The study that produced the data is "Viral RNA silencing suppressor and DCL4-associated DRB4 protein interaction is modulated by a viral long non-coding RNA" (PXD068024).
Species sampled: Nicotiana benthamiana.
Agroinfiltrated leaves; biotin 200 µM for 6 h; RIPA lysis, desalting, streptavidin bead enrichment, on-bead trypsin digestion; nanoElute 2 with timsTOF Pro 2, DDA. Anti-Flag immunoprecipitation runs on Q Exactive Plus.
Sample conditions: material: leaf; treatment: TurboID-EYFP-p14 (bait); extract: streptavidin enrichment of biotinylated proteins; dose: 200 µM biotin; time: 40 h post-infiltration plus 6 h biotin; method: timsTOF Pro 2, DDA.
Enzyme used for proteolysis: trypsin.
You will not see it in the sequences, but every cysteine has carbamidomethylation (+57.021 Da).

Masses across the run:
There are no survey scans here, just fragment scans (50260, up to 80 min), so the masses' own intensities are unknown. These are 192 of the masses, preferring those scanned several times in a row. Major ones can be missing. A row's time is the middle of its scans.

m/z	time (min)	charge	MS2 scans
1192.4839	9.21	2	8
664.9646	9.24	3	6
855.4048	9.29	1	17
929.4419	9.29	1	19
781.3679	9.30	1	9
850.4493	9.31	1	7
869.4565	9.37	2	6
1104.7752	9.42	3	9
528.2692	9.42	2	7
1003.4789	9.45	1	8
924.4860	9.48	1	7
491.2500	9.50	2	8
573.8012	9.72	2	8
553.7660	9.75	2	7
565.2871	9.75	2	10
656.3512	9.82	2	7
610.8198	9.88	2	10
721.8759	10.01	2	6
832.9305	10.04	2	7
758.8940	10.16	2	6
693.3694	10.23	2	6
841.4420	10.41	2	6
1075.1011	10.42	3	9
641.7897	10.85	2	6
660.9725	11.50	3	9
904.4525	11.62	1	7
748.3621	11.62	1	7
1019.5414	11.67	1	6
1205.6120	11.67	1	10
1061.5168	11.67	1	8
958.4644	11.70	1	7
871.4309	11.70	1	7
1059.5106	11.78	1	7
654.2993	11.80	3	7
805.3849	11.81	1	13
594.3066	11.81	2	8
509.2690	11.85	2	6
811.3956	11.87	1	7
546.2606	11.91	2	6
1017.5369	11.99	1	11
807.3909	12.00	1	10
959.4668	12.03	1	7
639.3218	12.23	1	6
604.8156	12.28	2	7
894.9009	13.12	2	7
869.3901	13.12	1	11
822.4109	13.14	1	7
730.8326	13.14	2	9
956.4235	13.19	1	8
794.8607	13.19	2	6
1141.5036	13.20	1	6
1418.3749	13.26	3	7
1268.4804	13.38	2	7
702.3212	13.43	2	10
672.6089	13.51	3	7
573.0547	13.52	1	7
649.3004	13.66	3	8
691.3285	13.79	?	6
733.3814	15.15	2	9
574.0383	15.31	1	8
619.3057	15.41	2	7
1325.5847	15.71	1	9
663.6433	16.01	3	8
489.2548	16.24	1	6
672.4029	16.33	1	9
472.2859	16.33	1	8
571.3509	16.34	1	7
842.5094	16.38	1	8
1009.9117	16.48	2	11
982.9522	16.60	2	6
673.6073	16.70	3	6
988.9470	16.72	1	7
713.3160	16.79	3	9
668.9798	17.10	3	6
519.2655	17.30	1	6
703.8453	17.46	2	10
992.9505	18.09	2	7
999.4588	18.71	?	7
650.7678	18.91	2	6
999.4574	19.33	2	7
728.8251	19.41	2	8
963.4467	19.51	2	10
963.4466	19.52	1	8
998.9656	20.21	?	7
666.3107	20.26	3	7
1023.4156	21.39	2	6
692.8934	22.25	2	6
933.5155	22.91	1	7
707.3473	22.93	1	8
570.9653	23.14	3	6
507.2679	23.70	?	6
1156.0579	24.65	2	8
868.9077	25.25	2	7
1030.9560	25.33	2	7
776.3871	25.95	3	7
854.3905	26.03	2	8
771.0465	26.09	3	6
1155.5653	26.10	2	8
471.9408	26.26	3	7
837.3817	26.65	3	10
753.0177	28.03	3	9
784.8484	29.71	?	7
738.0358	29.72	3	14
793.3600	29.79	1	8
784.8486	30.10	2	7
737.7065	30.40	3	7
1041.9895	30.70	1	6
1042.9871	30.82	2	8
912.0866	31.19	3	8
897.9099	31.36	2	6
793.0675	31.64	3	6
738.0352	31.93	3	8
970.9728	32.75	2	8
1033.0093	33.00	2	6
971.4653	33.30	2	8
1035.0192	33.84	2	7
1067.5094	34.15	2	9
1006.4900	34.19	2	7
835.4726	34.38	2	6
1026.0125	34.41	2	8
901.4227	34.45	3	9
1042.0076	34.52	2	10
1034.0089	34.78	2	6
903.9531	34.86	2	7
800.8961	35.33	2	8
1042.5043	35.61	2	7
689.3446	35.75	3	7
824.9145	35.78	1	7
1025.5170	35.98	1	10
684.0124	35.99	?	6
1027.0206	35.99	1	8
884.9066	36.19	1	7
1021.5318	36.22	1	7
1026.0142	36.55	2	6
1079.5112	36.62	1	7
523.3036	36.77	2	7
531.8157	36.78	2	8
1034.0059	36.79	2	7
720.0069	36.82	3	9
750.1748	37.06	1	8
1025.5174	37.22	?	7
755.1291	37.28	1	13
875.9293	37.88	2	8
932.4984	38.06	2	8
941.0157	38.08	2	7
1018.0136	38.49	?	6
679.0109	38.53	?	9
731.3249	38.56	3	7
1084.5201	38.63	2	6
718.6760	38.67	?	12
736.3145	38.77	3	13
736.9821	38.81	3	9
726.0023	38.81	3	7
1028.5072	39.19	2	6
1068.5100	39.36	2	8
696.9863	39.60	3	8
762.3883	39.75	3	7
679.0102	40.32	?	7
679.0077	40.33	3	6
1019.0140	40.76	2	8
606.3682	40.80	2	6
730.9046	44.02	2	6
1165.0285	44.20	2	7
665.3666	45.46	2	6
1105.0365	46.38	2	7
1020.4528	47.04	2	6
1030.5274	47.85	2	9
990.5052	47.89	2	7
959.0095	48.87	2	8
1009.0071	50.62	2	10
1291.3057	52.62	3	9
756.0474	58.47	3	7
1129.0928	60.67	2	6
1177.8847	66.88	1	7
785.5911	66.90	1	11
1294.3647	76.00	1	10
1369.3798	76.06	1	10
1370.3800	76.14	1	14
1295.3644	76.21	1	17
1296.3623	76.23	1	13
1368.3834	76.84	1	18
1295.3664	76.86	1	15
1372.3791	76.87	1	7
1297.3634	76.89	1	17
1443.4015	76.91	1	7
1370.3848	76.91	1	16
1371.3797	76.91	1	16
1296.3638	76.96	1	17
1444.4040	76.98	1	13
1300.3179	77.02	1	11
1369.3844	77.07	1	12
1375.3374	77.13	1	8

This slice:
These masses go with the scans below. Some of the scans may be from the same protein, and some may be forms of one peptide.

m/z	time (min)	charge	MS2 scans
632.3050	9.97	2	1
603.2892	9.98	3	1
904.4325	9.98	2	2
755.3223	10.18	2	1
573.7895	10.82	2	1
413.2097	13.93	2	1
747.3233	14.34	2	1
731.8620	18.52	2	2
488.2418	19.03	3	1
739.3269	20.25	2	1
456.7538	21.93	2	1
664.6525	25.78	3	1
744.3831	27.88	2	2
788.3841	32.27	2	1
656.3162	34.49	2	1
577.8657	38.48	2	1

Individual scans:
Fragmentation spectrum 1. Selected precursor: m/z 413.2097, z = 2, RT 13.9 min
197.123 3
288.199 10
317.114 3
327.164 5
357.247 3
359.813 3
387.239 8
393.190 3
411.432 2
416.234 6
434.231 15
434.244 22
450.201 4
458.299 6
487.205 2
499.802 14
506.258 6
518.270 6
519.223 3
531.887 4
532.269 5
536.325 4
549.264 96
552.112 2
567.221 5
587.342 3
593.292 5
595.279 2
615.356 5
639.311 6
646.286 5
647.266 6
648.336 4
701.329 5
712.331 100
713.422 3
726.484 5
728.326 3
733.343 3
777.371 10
Annotation: 416.234 -> y(4)-H2O; 434.244 -> y(4); 549.264 -> y(5); 712.331 -> y(6)
Hits:
- IYDVGMK: low, 40%
- something else: low, 60%
From: 60S ribosomal protein L10-like (LOC104240784, A0A1U7Y5A6, Nicotiana sylvestris), if the peptide is right

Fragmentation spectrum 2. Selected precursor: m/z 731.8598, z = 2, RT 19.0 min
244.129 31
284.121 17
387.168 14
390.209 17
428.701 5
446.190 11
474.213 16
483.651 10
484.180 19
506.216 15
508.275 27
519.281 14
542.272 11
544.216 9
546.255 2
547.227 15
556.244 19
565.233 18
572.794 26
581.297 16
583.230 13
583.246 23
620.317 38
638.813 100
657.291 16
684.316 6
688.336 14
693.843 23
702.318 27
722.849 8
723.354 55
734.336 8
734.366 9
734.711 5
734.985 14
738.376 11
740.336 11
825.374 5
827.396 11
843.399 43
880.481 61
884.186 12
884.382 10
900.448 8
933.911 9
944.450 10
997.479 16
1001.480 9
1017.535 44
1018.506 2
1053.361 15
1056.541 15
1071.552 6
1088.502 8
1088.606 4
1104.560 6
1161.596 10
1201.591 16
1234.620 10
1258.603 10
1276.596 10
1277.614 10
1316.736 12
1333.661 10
Annotation: 244.129 -> y(2)-H2O; 284.121 -> b(3)-H2O; 446.190 -> b(5); 519.281 -> y(5); 565.233 -> b(6)-H2O; 572.794 -> y(11)-NH3++; 581.297 -> y(11)++; 583.246 -> b(6); 620.317 -> y(6); 638.813 -> y(12)++; 688.336 -> y(13)++; 722.849 -> precursor-H2O++; 723.354 -> precursor-NH3++; 825.374 -> b(8)-H2O; 843.399 -> b(8); 880.481 -> y(8); 944.450 -> b(9); 1001.480 -> b(10); 1017.535 -> y(9); 1088.502 -> b(11); 1104.560 -> y(10); 1161.596 -> y(11); 1201.591 -> b(12); 1258.603 -> y(12)-H2O; 1276.596 -> y(12)
Hits:
- SVDGSHFITGSLDK: very high, 99%
From: Eukaryotic translation initiation factor 3 subunit I (LOC104227179, A0A1U7WK37, Nicotiana sylvestris)

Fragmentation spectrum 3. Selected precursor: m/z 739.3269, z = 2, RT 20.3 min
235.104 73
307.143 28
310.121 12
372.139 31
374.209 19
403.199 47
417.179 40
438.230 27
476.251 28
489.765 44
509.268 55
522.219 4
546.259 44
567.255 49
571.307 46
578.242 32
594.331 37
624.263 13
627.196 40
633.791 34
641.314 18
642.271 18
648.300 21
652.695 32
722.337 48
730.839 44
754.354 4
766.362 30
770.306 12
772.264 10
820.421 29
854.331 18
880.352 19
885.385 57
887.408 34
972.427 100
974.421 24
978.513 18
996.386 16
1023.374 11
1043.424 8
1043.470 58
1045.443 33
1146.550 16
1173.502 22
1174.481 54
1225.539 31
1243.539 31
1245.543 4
Annotation: 235.104 -> b(2); 417.179 -> b(4)-H2O; 438.230 -> y(3); 509.268 -> y(4); 578.242 -> y(10)-NH3++; 754.354 -> y(6); 885.385 -> y(7); 972.427 -> y(8); 1023.374 -> b(10)-NH3; 1043.470 -> y(9); 1225.539 -> y(11)-H2O; 1243.539 -> y(11)
Hits:
- SFAEASMNMAYQK: very high, 99%
From: Isocitrate dehydrogenase [NADP] (P50218, Nicotiana tabacum)

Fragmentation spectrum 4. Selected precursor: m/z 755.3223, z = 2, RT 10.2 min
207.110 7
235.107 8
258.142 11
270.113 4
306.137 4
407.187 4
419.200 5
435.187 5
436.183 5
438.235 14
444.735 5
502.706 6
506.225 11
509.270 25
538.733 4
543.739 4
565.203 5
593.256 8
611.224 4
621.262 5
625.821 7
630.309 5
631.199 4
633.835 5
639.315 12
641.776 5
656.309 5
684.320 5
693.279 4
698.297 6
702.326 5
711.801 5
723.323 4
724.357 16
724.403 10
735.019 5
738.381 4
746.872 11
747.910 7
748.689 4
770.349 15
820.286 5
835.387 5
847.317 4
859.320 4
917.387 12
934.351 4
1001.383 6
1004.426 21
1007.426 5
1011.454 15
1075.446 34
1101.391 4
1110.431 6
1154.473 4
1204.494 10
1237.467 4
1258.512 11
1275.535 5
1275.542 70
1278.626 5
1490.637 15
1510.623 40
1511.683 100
Compared with scan 3, this peptide measures about 31.99 Da heavier. The peaks in common include scan 3's b(2), y(3) and y(4). Moved by the same mass: scan 3's y(7) to 917.387, y(8) to 1004.426, y(9) to 1075.446, y(11) to 1275.535.
Annotation: 207.110 -> a(2); 235.107 -> b(2); 258.142 -> y(2)-NH3; 435.187 -> b(4); 438.235 -> y(3); 502.706 -> y(8)++; 506.225 -> b(5); 509.270 -> y(4); 593.256 -> b(6); 656.309 -> y(5); 711.801 -> y(12)++; 723.323 -> precursor-CH4SO++; 770.349 -> y(6); 917.387 -> y(7); 1001.383 -> b(9); 1004.426 -> y(8); 1011.454 -> y(9)-CH4SO; 1075.446 -> y(9); 1204.494 -> y(10); 1258.512 -> y(11)-NH3; 1275.535 -> y(11)
Hits:
- SFAEASM[Oxidation]NM[Oxidation]AYQK: very high, 99%
From: Isocitrate dehydrogenase [NADP] (P50218, Nicotiana tabacum)

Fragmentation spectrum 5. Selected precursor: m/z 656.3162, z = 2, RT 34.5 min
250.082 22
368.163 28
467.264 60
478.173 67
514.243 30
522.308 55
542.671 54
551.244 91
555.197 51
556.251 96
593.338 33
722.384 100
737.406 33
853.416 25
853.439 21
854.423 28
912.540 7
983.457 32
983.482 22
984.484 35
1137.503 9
Annotation: 522.308 -> y(4); 556.251 -> y(9)++; 593.338 -> y(5); 722.384 -> y(6); 853.416 -> y(7); 854.423 -> y(7) M+1; 1137.503 -> b(10)
Hits:
- SLEEMEAVFTR: high, 95%
From: Probable polyol transporter 6 (LOC104245142, A0A1U7YJM3, Nicotiana sylvestris)

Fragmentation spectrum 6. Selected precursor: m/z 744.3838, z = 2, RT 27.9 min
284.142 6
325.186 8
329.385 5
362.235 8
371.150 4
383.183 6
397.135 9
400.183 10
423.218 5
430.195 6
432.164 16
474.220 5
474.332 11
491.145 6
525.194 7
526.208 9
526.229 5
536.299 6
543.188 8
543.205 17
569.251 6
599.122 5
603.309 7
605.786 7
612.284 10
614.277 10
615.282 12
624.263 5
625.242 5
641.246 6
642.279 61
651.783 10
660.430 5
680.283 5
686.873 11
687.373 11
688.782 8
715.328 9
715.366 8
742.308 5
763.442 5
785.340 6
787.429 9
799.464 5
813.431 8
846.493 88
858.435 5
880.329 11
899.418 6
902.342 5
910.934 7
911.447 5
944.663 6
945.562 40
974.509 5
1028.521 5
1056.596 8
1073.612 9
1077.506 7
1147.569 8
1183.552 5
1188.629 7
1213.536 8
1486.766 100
Annotation: 397.135 -> b(4)-H2O; 400.183 -> int DQVG; 430.195 -> int SDQV; 474.332 -> y(4); 525.194 -> b(5)-H2O; 543.205 -> b(5); 614.277 -> a(6); 624.263 -> b(6)-H2O; 625.242 -> b(6)-NH3; 642.279 -> b(6); 660.430 -> y(6); 686.873 -> y(13)++; 687.373 -> y(13)++ M+1; 846.493 -> y(8); 945.562 -> y(9); 1056.596 -> y(10)-NH3; 1073.612 -> y(10); 1188.629 -> y(11)
Hits:
- DPSDQVGESVLTLK: very high, 99%
From: Eukaryotic translation initiation factor 3 subunit I (LOC104227179, A0A1U7WK37, Nicotiana sylvestris)

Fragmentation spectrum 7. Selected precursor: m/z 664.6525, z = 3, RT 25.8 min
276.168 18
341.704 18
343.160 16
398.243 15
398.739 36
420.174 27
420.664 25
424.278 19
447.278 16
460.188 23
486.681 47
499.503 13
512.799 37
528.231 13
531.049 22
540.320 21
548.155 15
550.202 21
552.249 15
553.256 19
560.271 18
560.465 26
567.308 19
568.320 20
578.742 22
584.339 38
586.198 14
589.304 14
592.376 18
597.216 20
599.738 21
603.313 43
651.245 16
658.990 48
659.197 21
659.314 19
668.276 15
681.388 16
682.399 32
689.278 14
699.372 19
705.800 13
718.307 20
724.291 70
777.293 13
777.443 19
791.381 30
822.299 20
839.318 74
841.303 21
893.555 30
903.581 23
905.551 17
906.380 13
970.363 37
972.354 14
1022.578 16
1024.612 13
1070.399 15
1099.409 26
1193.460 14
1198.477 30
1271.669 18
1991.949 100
Annotation: 276.168 -> y(2); 343.160 -> int VEN; 447.278 -> b(8)++; 550.202 -> y(9)++; 552.249 -> y(4); 567.308 -> b(5)-NH3; 568.320 -> b(10)-H2O++; 584.339 -> b(5); 599.738 -> y(10)++; 681.388 -> b(6); 724.291 -> y(6); 777.443 -> b(7)-NH3; 822.299 -> y(7)-NH3; 839.318 -> y(7); 893.555 -> b(8); 970.363 -> y(8); 1022.578 -> b(9); 1099.409 -> y(9); 1198.477 -> y(10); 1991.949 -> precursor
Hits:
- IKVENPIVEMDGDEM[Oxidation]TR: very high, 99%
From: Isocitrate dehydrogenase [NADP] (P50218, Nicotiana tabacum)

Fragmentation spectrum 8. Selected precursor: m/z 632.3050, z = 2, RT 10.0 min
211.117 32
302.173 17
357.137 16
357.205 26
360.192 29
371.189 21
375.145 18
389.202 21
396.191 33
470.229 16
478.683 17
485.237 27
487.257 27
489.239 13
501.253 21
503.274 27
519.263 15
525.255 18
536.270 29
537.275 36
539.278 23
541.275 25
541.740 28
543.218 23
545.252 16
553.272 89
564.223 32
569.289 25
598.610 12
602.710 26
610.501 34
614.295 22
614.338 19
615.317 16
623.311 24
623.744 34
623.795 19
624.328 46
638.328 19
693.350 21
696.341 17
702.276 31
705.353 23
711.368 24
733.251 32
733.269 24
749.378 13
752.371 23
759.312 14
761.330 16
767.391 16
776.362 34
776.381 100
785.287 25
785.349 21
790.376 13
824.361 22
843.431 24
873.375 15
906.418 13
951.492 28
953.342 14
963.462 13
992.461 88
Annotation: 470.229 -> b(5)-H2O; 503.274 -> y(4); 545.252 -> b(6); 553.272 -> y(10)++; 623.311 -> precursor-H2O++; 623.795 -> precursor-NH3++; 761.330 -> b(8); 776.381 -> y(7); 992.461 -> y(9)
Hits:
- SAISEGESQDIK: high, 90%
From: DDB1- and CUL4-associated factor homolog 1 (LOC107822817, A0AC58UFB4, Nicotiana tabacum)

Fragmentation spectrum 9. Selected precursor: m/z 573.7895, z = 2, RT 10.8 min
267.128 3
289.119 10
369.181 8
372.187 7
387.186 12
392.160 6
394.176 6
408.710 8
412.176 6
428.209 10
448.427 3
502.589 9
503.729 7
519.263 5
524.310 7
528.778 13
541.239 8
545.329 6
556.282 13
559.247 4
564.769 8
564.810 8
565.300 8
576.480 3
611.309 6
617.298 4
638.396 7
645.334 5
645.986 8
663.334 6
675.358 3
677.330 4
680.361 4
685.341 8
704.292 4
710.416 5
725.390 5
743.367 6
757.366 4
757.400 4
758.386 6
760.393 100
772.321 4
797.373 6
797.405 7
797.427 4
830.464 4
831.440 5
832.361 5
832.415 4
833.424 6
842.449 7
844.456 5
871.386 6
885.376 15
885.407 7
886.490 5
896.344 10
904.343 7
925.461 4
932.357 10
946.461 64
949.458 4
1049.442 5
Annotation: 369.181 -> b(4)-H2O; 372.187 -> y(7)-NH3++; 387.186 -> b(4); 645.334 -> y(6)-H2O; 663.334 -> y(6); 743.367 -> y(7)-NH3; 760.393 -> y(7); 831.440 -> y(8); 946.461 -> y(9)
Hits:
- SLDAPSNVTSR: high, 90%
From: DDB1- and CUL4-associated factor homolog 1 (LOC107822817, A0AC58UFB4, Nicotiana tabacum)

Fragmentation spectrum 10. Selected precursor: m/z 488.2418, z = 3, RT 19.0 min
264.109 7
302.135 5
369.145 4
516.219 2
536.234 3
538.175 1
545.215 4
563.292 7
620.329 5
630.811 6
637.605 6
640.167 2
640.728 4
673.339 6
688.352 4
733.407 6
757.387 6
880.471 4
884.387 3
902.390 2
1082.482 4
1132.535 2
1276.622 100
Same neutral mass as scan 2, at another charge and at about the same time. The peaks in common include scan 2's y(6), y(8), y(12) and y(13)++.
Annotation: 302.135 -> b(3); 620.329 -> y(6); 688.352 -> y(13)++; 733.407 -> y(7); 880.471 -> y(8); 1276.622 -> y(12)
Hits:
- SVDGSHFITGSLDK: high, 90%
From: Eukaryotic translation initiation factor 3 subunit I (LOC104227179, A0A1U7WK37, Nicotiana sylvestris)

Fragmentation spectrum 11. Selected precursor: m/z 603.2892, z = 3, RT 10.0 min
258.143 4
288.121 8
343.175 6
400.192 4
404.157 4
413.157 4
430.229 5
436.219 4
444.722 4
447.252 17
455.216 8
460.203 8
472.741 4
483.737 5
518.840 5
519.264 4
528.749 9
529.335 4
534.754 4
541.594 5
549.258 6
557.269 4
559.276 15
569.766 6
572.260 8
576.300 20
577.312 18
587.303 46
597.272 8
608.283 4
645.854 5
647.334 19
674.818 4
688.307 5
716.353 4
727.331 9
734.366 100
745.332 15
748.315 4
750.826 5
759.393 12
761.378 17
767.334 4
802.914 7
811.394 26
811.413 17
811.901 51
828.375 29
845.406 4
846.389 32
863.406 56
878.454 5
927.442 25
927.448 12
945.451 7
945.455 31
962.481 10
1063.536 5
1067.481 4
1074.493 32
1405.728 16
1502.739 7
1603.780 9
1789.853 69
Annotation: 258.143 -> y(2)-NH3; 288.121 -> b(3); 430.229 -> y(4)-NH3; 447.252 -> y(4); 460.203 -> int TDDK; 472.741 -> y(9)-H2O++; 528.749 -> b(10)-H2O++; 559.276 -> y(5)-NH3; 572.260 -> b(11)-H2O++; 576.300 -> y(5); 608.283 -> b(12)-NH3++; 645.854 -> y(12)++; 647.334 -> y(6); 716.353 -> y(7)-H2O; 727.331 -> b(7)-H2O; 734.366 -> y(7); 745.332 -> b(7); 811.394 -> y(15)++; 811.901 -> y(15)++ M+1; 828.375 -> b(8)-H2O; 845.406 -> y(8)-H2O; 846.389 -> b(8); 863.406 -> y(8); 927.442 -> b(9)-H2O; 945.451 -> b(9); 962.481 -> y(9); 1063.536 -> y(10); 1074.493 -> b(10); 1405.728 -> y(13); 1502.739 -> y(14)-H2O; 1603.780 -> y(15)-H2O
Hits:
- DATDDKVTVESAEATQK: very high, 99%
From: Isocitrate dehydrogenase [NADP] (P50218, Nicotiana tabacum)

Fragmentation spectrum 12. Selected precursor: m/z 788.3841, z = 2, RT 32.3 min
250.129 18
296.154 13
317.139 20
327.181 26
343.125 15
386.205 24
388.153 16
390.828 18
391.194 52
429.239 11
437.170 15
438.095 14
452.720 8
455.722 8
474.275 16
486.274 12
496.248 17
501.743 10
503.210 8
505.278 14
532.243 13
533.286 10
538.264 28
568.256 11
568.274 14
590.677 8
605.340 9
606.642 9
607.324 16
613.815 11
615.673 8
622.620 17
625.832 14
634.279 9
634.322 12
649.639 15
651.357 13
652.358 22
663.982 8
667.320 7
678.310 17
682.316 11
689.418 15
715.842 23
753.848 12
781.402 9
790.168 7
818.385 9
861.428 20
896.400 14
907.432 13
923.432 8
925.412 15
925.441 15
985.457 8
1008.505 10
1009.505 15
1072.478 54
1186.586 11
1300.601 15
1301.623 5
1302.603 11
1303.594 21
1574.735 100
Annotation: 391.194 -> b(3); 486.274 -> b(4)-H2O; 496.248 -> b(8)-NH3++; 568.256 -> y(4); 634.322 -> b(5)-NH3; 651.357 -> b(5); 667.320 -> y(5); 925.412 -> y(7); 1008.505 -> b(8); 1072.478 -> y(8); 1300.601 -> b(10)
Hits:
- FKDIFEEVYEEK: very high, 99%
From: a variant or close relative of Isocitrate dehydrogenase [NADP] (P50218, Nicotiana tabacum)

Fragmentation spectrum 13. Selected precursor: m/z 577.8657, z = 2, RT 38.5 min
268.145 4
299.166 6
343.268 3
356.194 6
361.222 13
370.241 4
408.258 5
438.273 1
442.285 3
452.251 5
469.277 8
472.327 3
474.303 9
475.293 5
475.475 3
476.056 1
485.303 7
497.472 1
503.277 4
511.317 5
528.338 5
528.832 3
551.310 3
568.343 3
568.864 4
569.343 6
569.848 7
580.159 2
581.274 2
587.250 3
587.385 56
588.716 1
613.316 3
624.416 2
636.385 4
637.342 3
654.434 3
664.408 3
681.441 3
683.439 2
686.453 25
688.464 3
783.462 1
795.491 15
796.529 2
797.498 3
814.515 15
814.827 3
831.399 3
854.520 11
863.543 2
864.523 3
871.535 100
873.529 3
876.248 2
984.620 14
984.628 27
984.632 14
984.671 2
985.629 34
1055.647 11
Annotation: 361.222 -> y(3); 452.251 -> b(5)-NH3; 469.277 -> b(5); 474.303 -> y(4); 528.338 -> y(10)++; 551.310 -> b(6)-NH3; 568.343 -> b(6); 568.864 -> precursor-H2O++; 569.343 -> precursor-NH3++; 569.848 -> precursor-NH3++ M+1; 587.385 -> y(5); 664.408 -> b(7)-NH3; 681.441 -> b(7); 686.453 -> y(6); 797.498 -> y(7)-NH3; 814.515 -> y(7); 854.520 -> y(8)-NH3; 863.543 -> b(9)-H2O; 864.523 -> b(9)-NH3; 871.535 -> y(8); 984.620 -> y(9); 1055.647 -> y(10)
Hits:
- VAIGQVLLSVR: very high, 99%
From: 60S ribosomal protein L10-like (LOC104240784, A0A1U7Y5A6, Nicotiana sylvestris)

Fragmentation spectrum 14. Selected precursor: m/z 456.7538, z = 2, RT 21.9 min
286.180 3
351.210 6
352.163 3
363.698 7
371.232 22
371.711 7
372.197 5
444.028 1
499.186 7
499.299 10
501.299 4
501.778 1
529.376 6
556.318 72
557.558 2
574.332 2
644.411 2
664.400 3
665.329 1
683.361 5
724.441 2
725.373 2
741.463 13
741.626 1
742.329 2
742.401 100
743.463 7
Annotation: 499.299 -> y(4); 556.318 -> y(5); 725.373 -> y(6)-NH3; 742.401 -> y(6)
Hits:
- AVWGPLNR: high, 90%
From: Eukaryotic translation initiation factor 3 subunit I (LOC104227179, A0A1U7WK37, Nicotiana sylvestris)

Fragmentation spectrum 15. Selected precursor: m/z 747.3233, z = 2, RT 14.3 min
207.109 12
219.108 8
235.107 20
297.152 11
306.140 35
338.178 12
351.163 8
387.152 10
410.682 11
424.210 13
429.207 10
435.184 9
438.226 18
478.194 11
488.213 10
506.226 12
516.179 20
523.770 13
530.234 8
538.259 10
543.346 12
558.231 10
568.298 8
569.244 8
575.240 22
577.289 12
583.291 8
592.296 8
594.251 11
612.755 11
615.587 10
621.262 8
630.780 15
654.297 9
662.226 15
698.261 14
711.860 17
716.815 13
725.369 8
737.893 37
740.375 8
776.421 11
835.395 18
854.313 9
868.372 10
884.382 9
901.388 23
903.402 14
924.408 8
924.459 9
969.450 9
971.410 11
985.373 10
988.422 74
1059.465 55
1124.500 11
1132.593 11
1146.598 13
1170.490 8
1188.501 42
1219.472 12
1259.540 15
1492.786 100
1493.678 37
Relative to scan 4, the neutral mass is about 16.00 Da lighter. The peaks in common include scan 4's b(2), b(4), b(5) and y(3). Shifted by that mass: scan 4's b(9) to 985.373, y(7) to 901.388, y(8) to 988.422, y(9) to 1059.465, y(10) to 1188.501.
Annotation: 207.109 -> a(2); 235.107 -> b(2); 306.140 -> b(3); 435.184 -> b(4); 438.226 -> y(3); 488.213 -> b(5)-H2O; 506.226 -> b(5); 530.234 -> y(9)++; 575.240 -> b(6)-H2O; 621.262 -> y(11)-H2O++; 901.388 -> y(7); 971.410 -> y(8)-NH3; 985.373 -> b(9); 988.422 -> y(8); 1059.465 -> y(9); 1124.500 -> y(10)-CH4SO; 1170.490 -> y(10)-H2O; 1188.501 -> y(10); 1219.472 -> b(11); 1259.540 -> y(11)
Hits:
- SFAEASMNM[Oxidation]AYQK: low, 60%
- SFAEASM[Oxidation]NMAYQK: low, 40%
From: Isocitrate dehydrogenase [NADP] (P50218, Nicotiana tabacum)

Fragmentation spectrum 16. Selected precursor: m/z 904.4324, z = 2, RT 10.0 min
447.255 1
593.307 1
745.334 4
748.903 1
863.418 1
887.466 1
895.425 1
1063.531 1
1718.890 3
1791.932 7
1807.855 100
The same neutral mass as scan 11, in a different charge state and at about the same time. The peaks in common include that scan's b(7), y(4), y(8) and y(10).
Annotation: 447.255 -> y(4); 745.334 -> b(7); 863.418 -> y(8); 895.425 -> precursor-H2O++; 1063.531 -> y(10); 1807.855 -> precursor
Hits:
- DATDDKVTVESAEATQK: low, 60%
- something else: low, 40%
From: Isocitrate dehydrogenase [NADP] (P50218, Nicotiana tabacum), if the peptide is right

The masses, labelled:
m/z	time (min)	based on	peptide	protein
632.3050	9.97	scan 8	SAISEGESQDIK	DDB1- and CUL4-associated factor homolog 1 (A0AC58UFB4)
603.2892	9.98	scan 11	DATDDKVTVESAEATQK	Isocitrate dehydrogenase [NADP] (P50218)
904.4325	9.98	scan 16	DATDDKVTVESAEATQK (uncertain)	Isocitrate dehydrogenase [NADP] (P50218), if the peptide is right
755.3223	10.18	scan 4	SFAEASM[Oxidation]NM[Oxidation]AYQK	Isocitrate dehydrogenase [NADP] (P50218)
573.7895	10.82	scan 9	SLDAPSNVTSR	DDB1- and CUL4-associated factor homolog 1 (A0AC58UFB4)
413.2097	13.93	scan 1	IYDVGMK (only a guess)	60S ribosomal protein L10-like (A0A1U7Y5A6), if the peptide is right
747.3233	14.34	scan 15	SFAEASMNM[Oxidation]AYQK (site uncertain)	Isocitrate dehydrogenase [NADP] (P50218)
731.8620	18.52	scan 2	SVDGSHFITGSLDK	Eukaryotic translation initiation factor 3 subunit I (A0A1U7WK37)
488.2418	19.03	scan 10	SVDGSHFITGSLDK	Eukaryotic translation initiation factor 3 subunit I (A0A1U7WK37)
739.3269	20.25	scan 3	SFAEASMNMAYQK	Isocitrate dehydrogenase [NADP] (P50218)
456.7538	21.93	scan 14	AVWGPLNR	Eukaryotic translation initiation factor 3 subunit I (A0A1U7WK37)
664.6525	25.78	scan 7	IKVENPIVEMDGDEM[Oxidation]TR	Isocitrate dehydrogenase [NADP] (P50218)
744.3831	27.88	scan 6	DPSDQVGESVLTLK	Eukaryotic translation initiation factor 3 subunit I (A0A1U7WK37)
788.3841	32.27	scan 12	FKDIFEEVYEEK	a variant or close relative of Isocitrate dehydrogenase [NADP] (P50218)
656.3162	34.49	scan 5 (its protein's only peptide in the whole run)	SLEEMEAVFTR	Probable polyol transporter 6 (A0A1U7YJM3) (rests on one peptide)
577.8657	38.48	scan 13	VAIGQVLLSVR	60S ribosomal protein L10-like (A0A1U7Y5A6)

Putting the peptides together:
- Scans 2, 6, 10 and 14: 3 peptides of Eukaryotic translation initiation factor 3 subunit I (LOC104227179, A0A1U7WK37, Nicotiana sylvestris). These scans cover residues 130-143, 152-159 and 200-213 of its 326 residues.
- Scans 3, 4, 7, 11, 12 and 15: 4 peptides of Isocitrate dehydrogenase [NADP] (P50218, Nicotiana tabacum) or of its close relatives. Scan 16 may belong here too.
- Scans 8 and 9: 2 peptides of DDB1- and CUL4-associated factor homolog 1 (LOC107822817, A0AC58UFB4, Nicotiana tabacum). These scans cover residues 542-553 and 1521-1531 of its 1980 residues.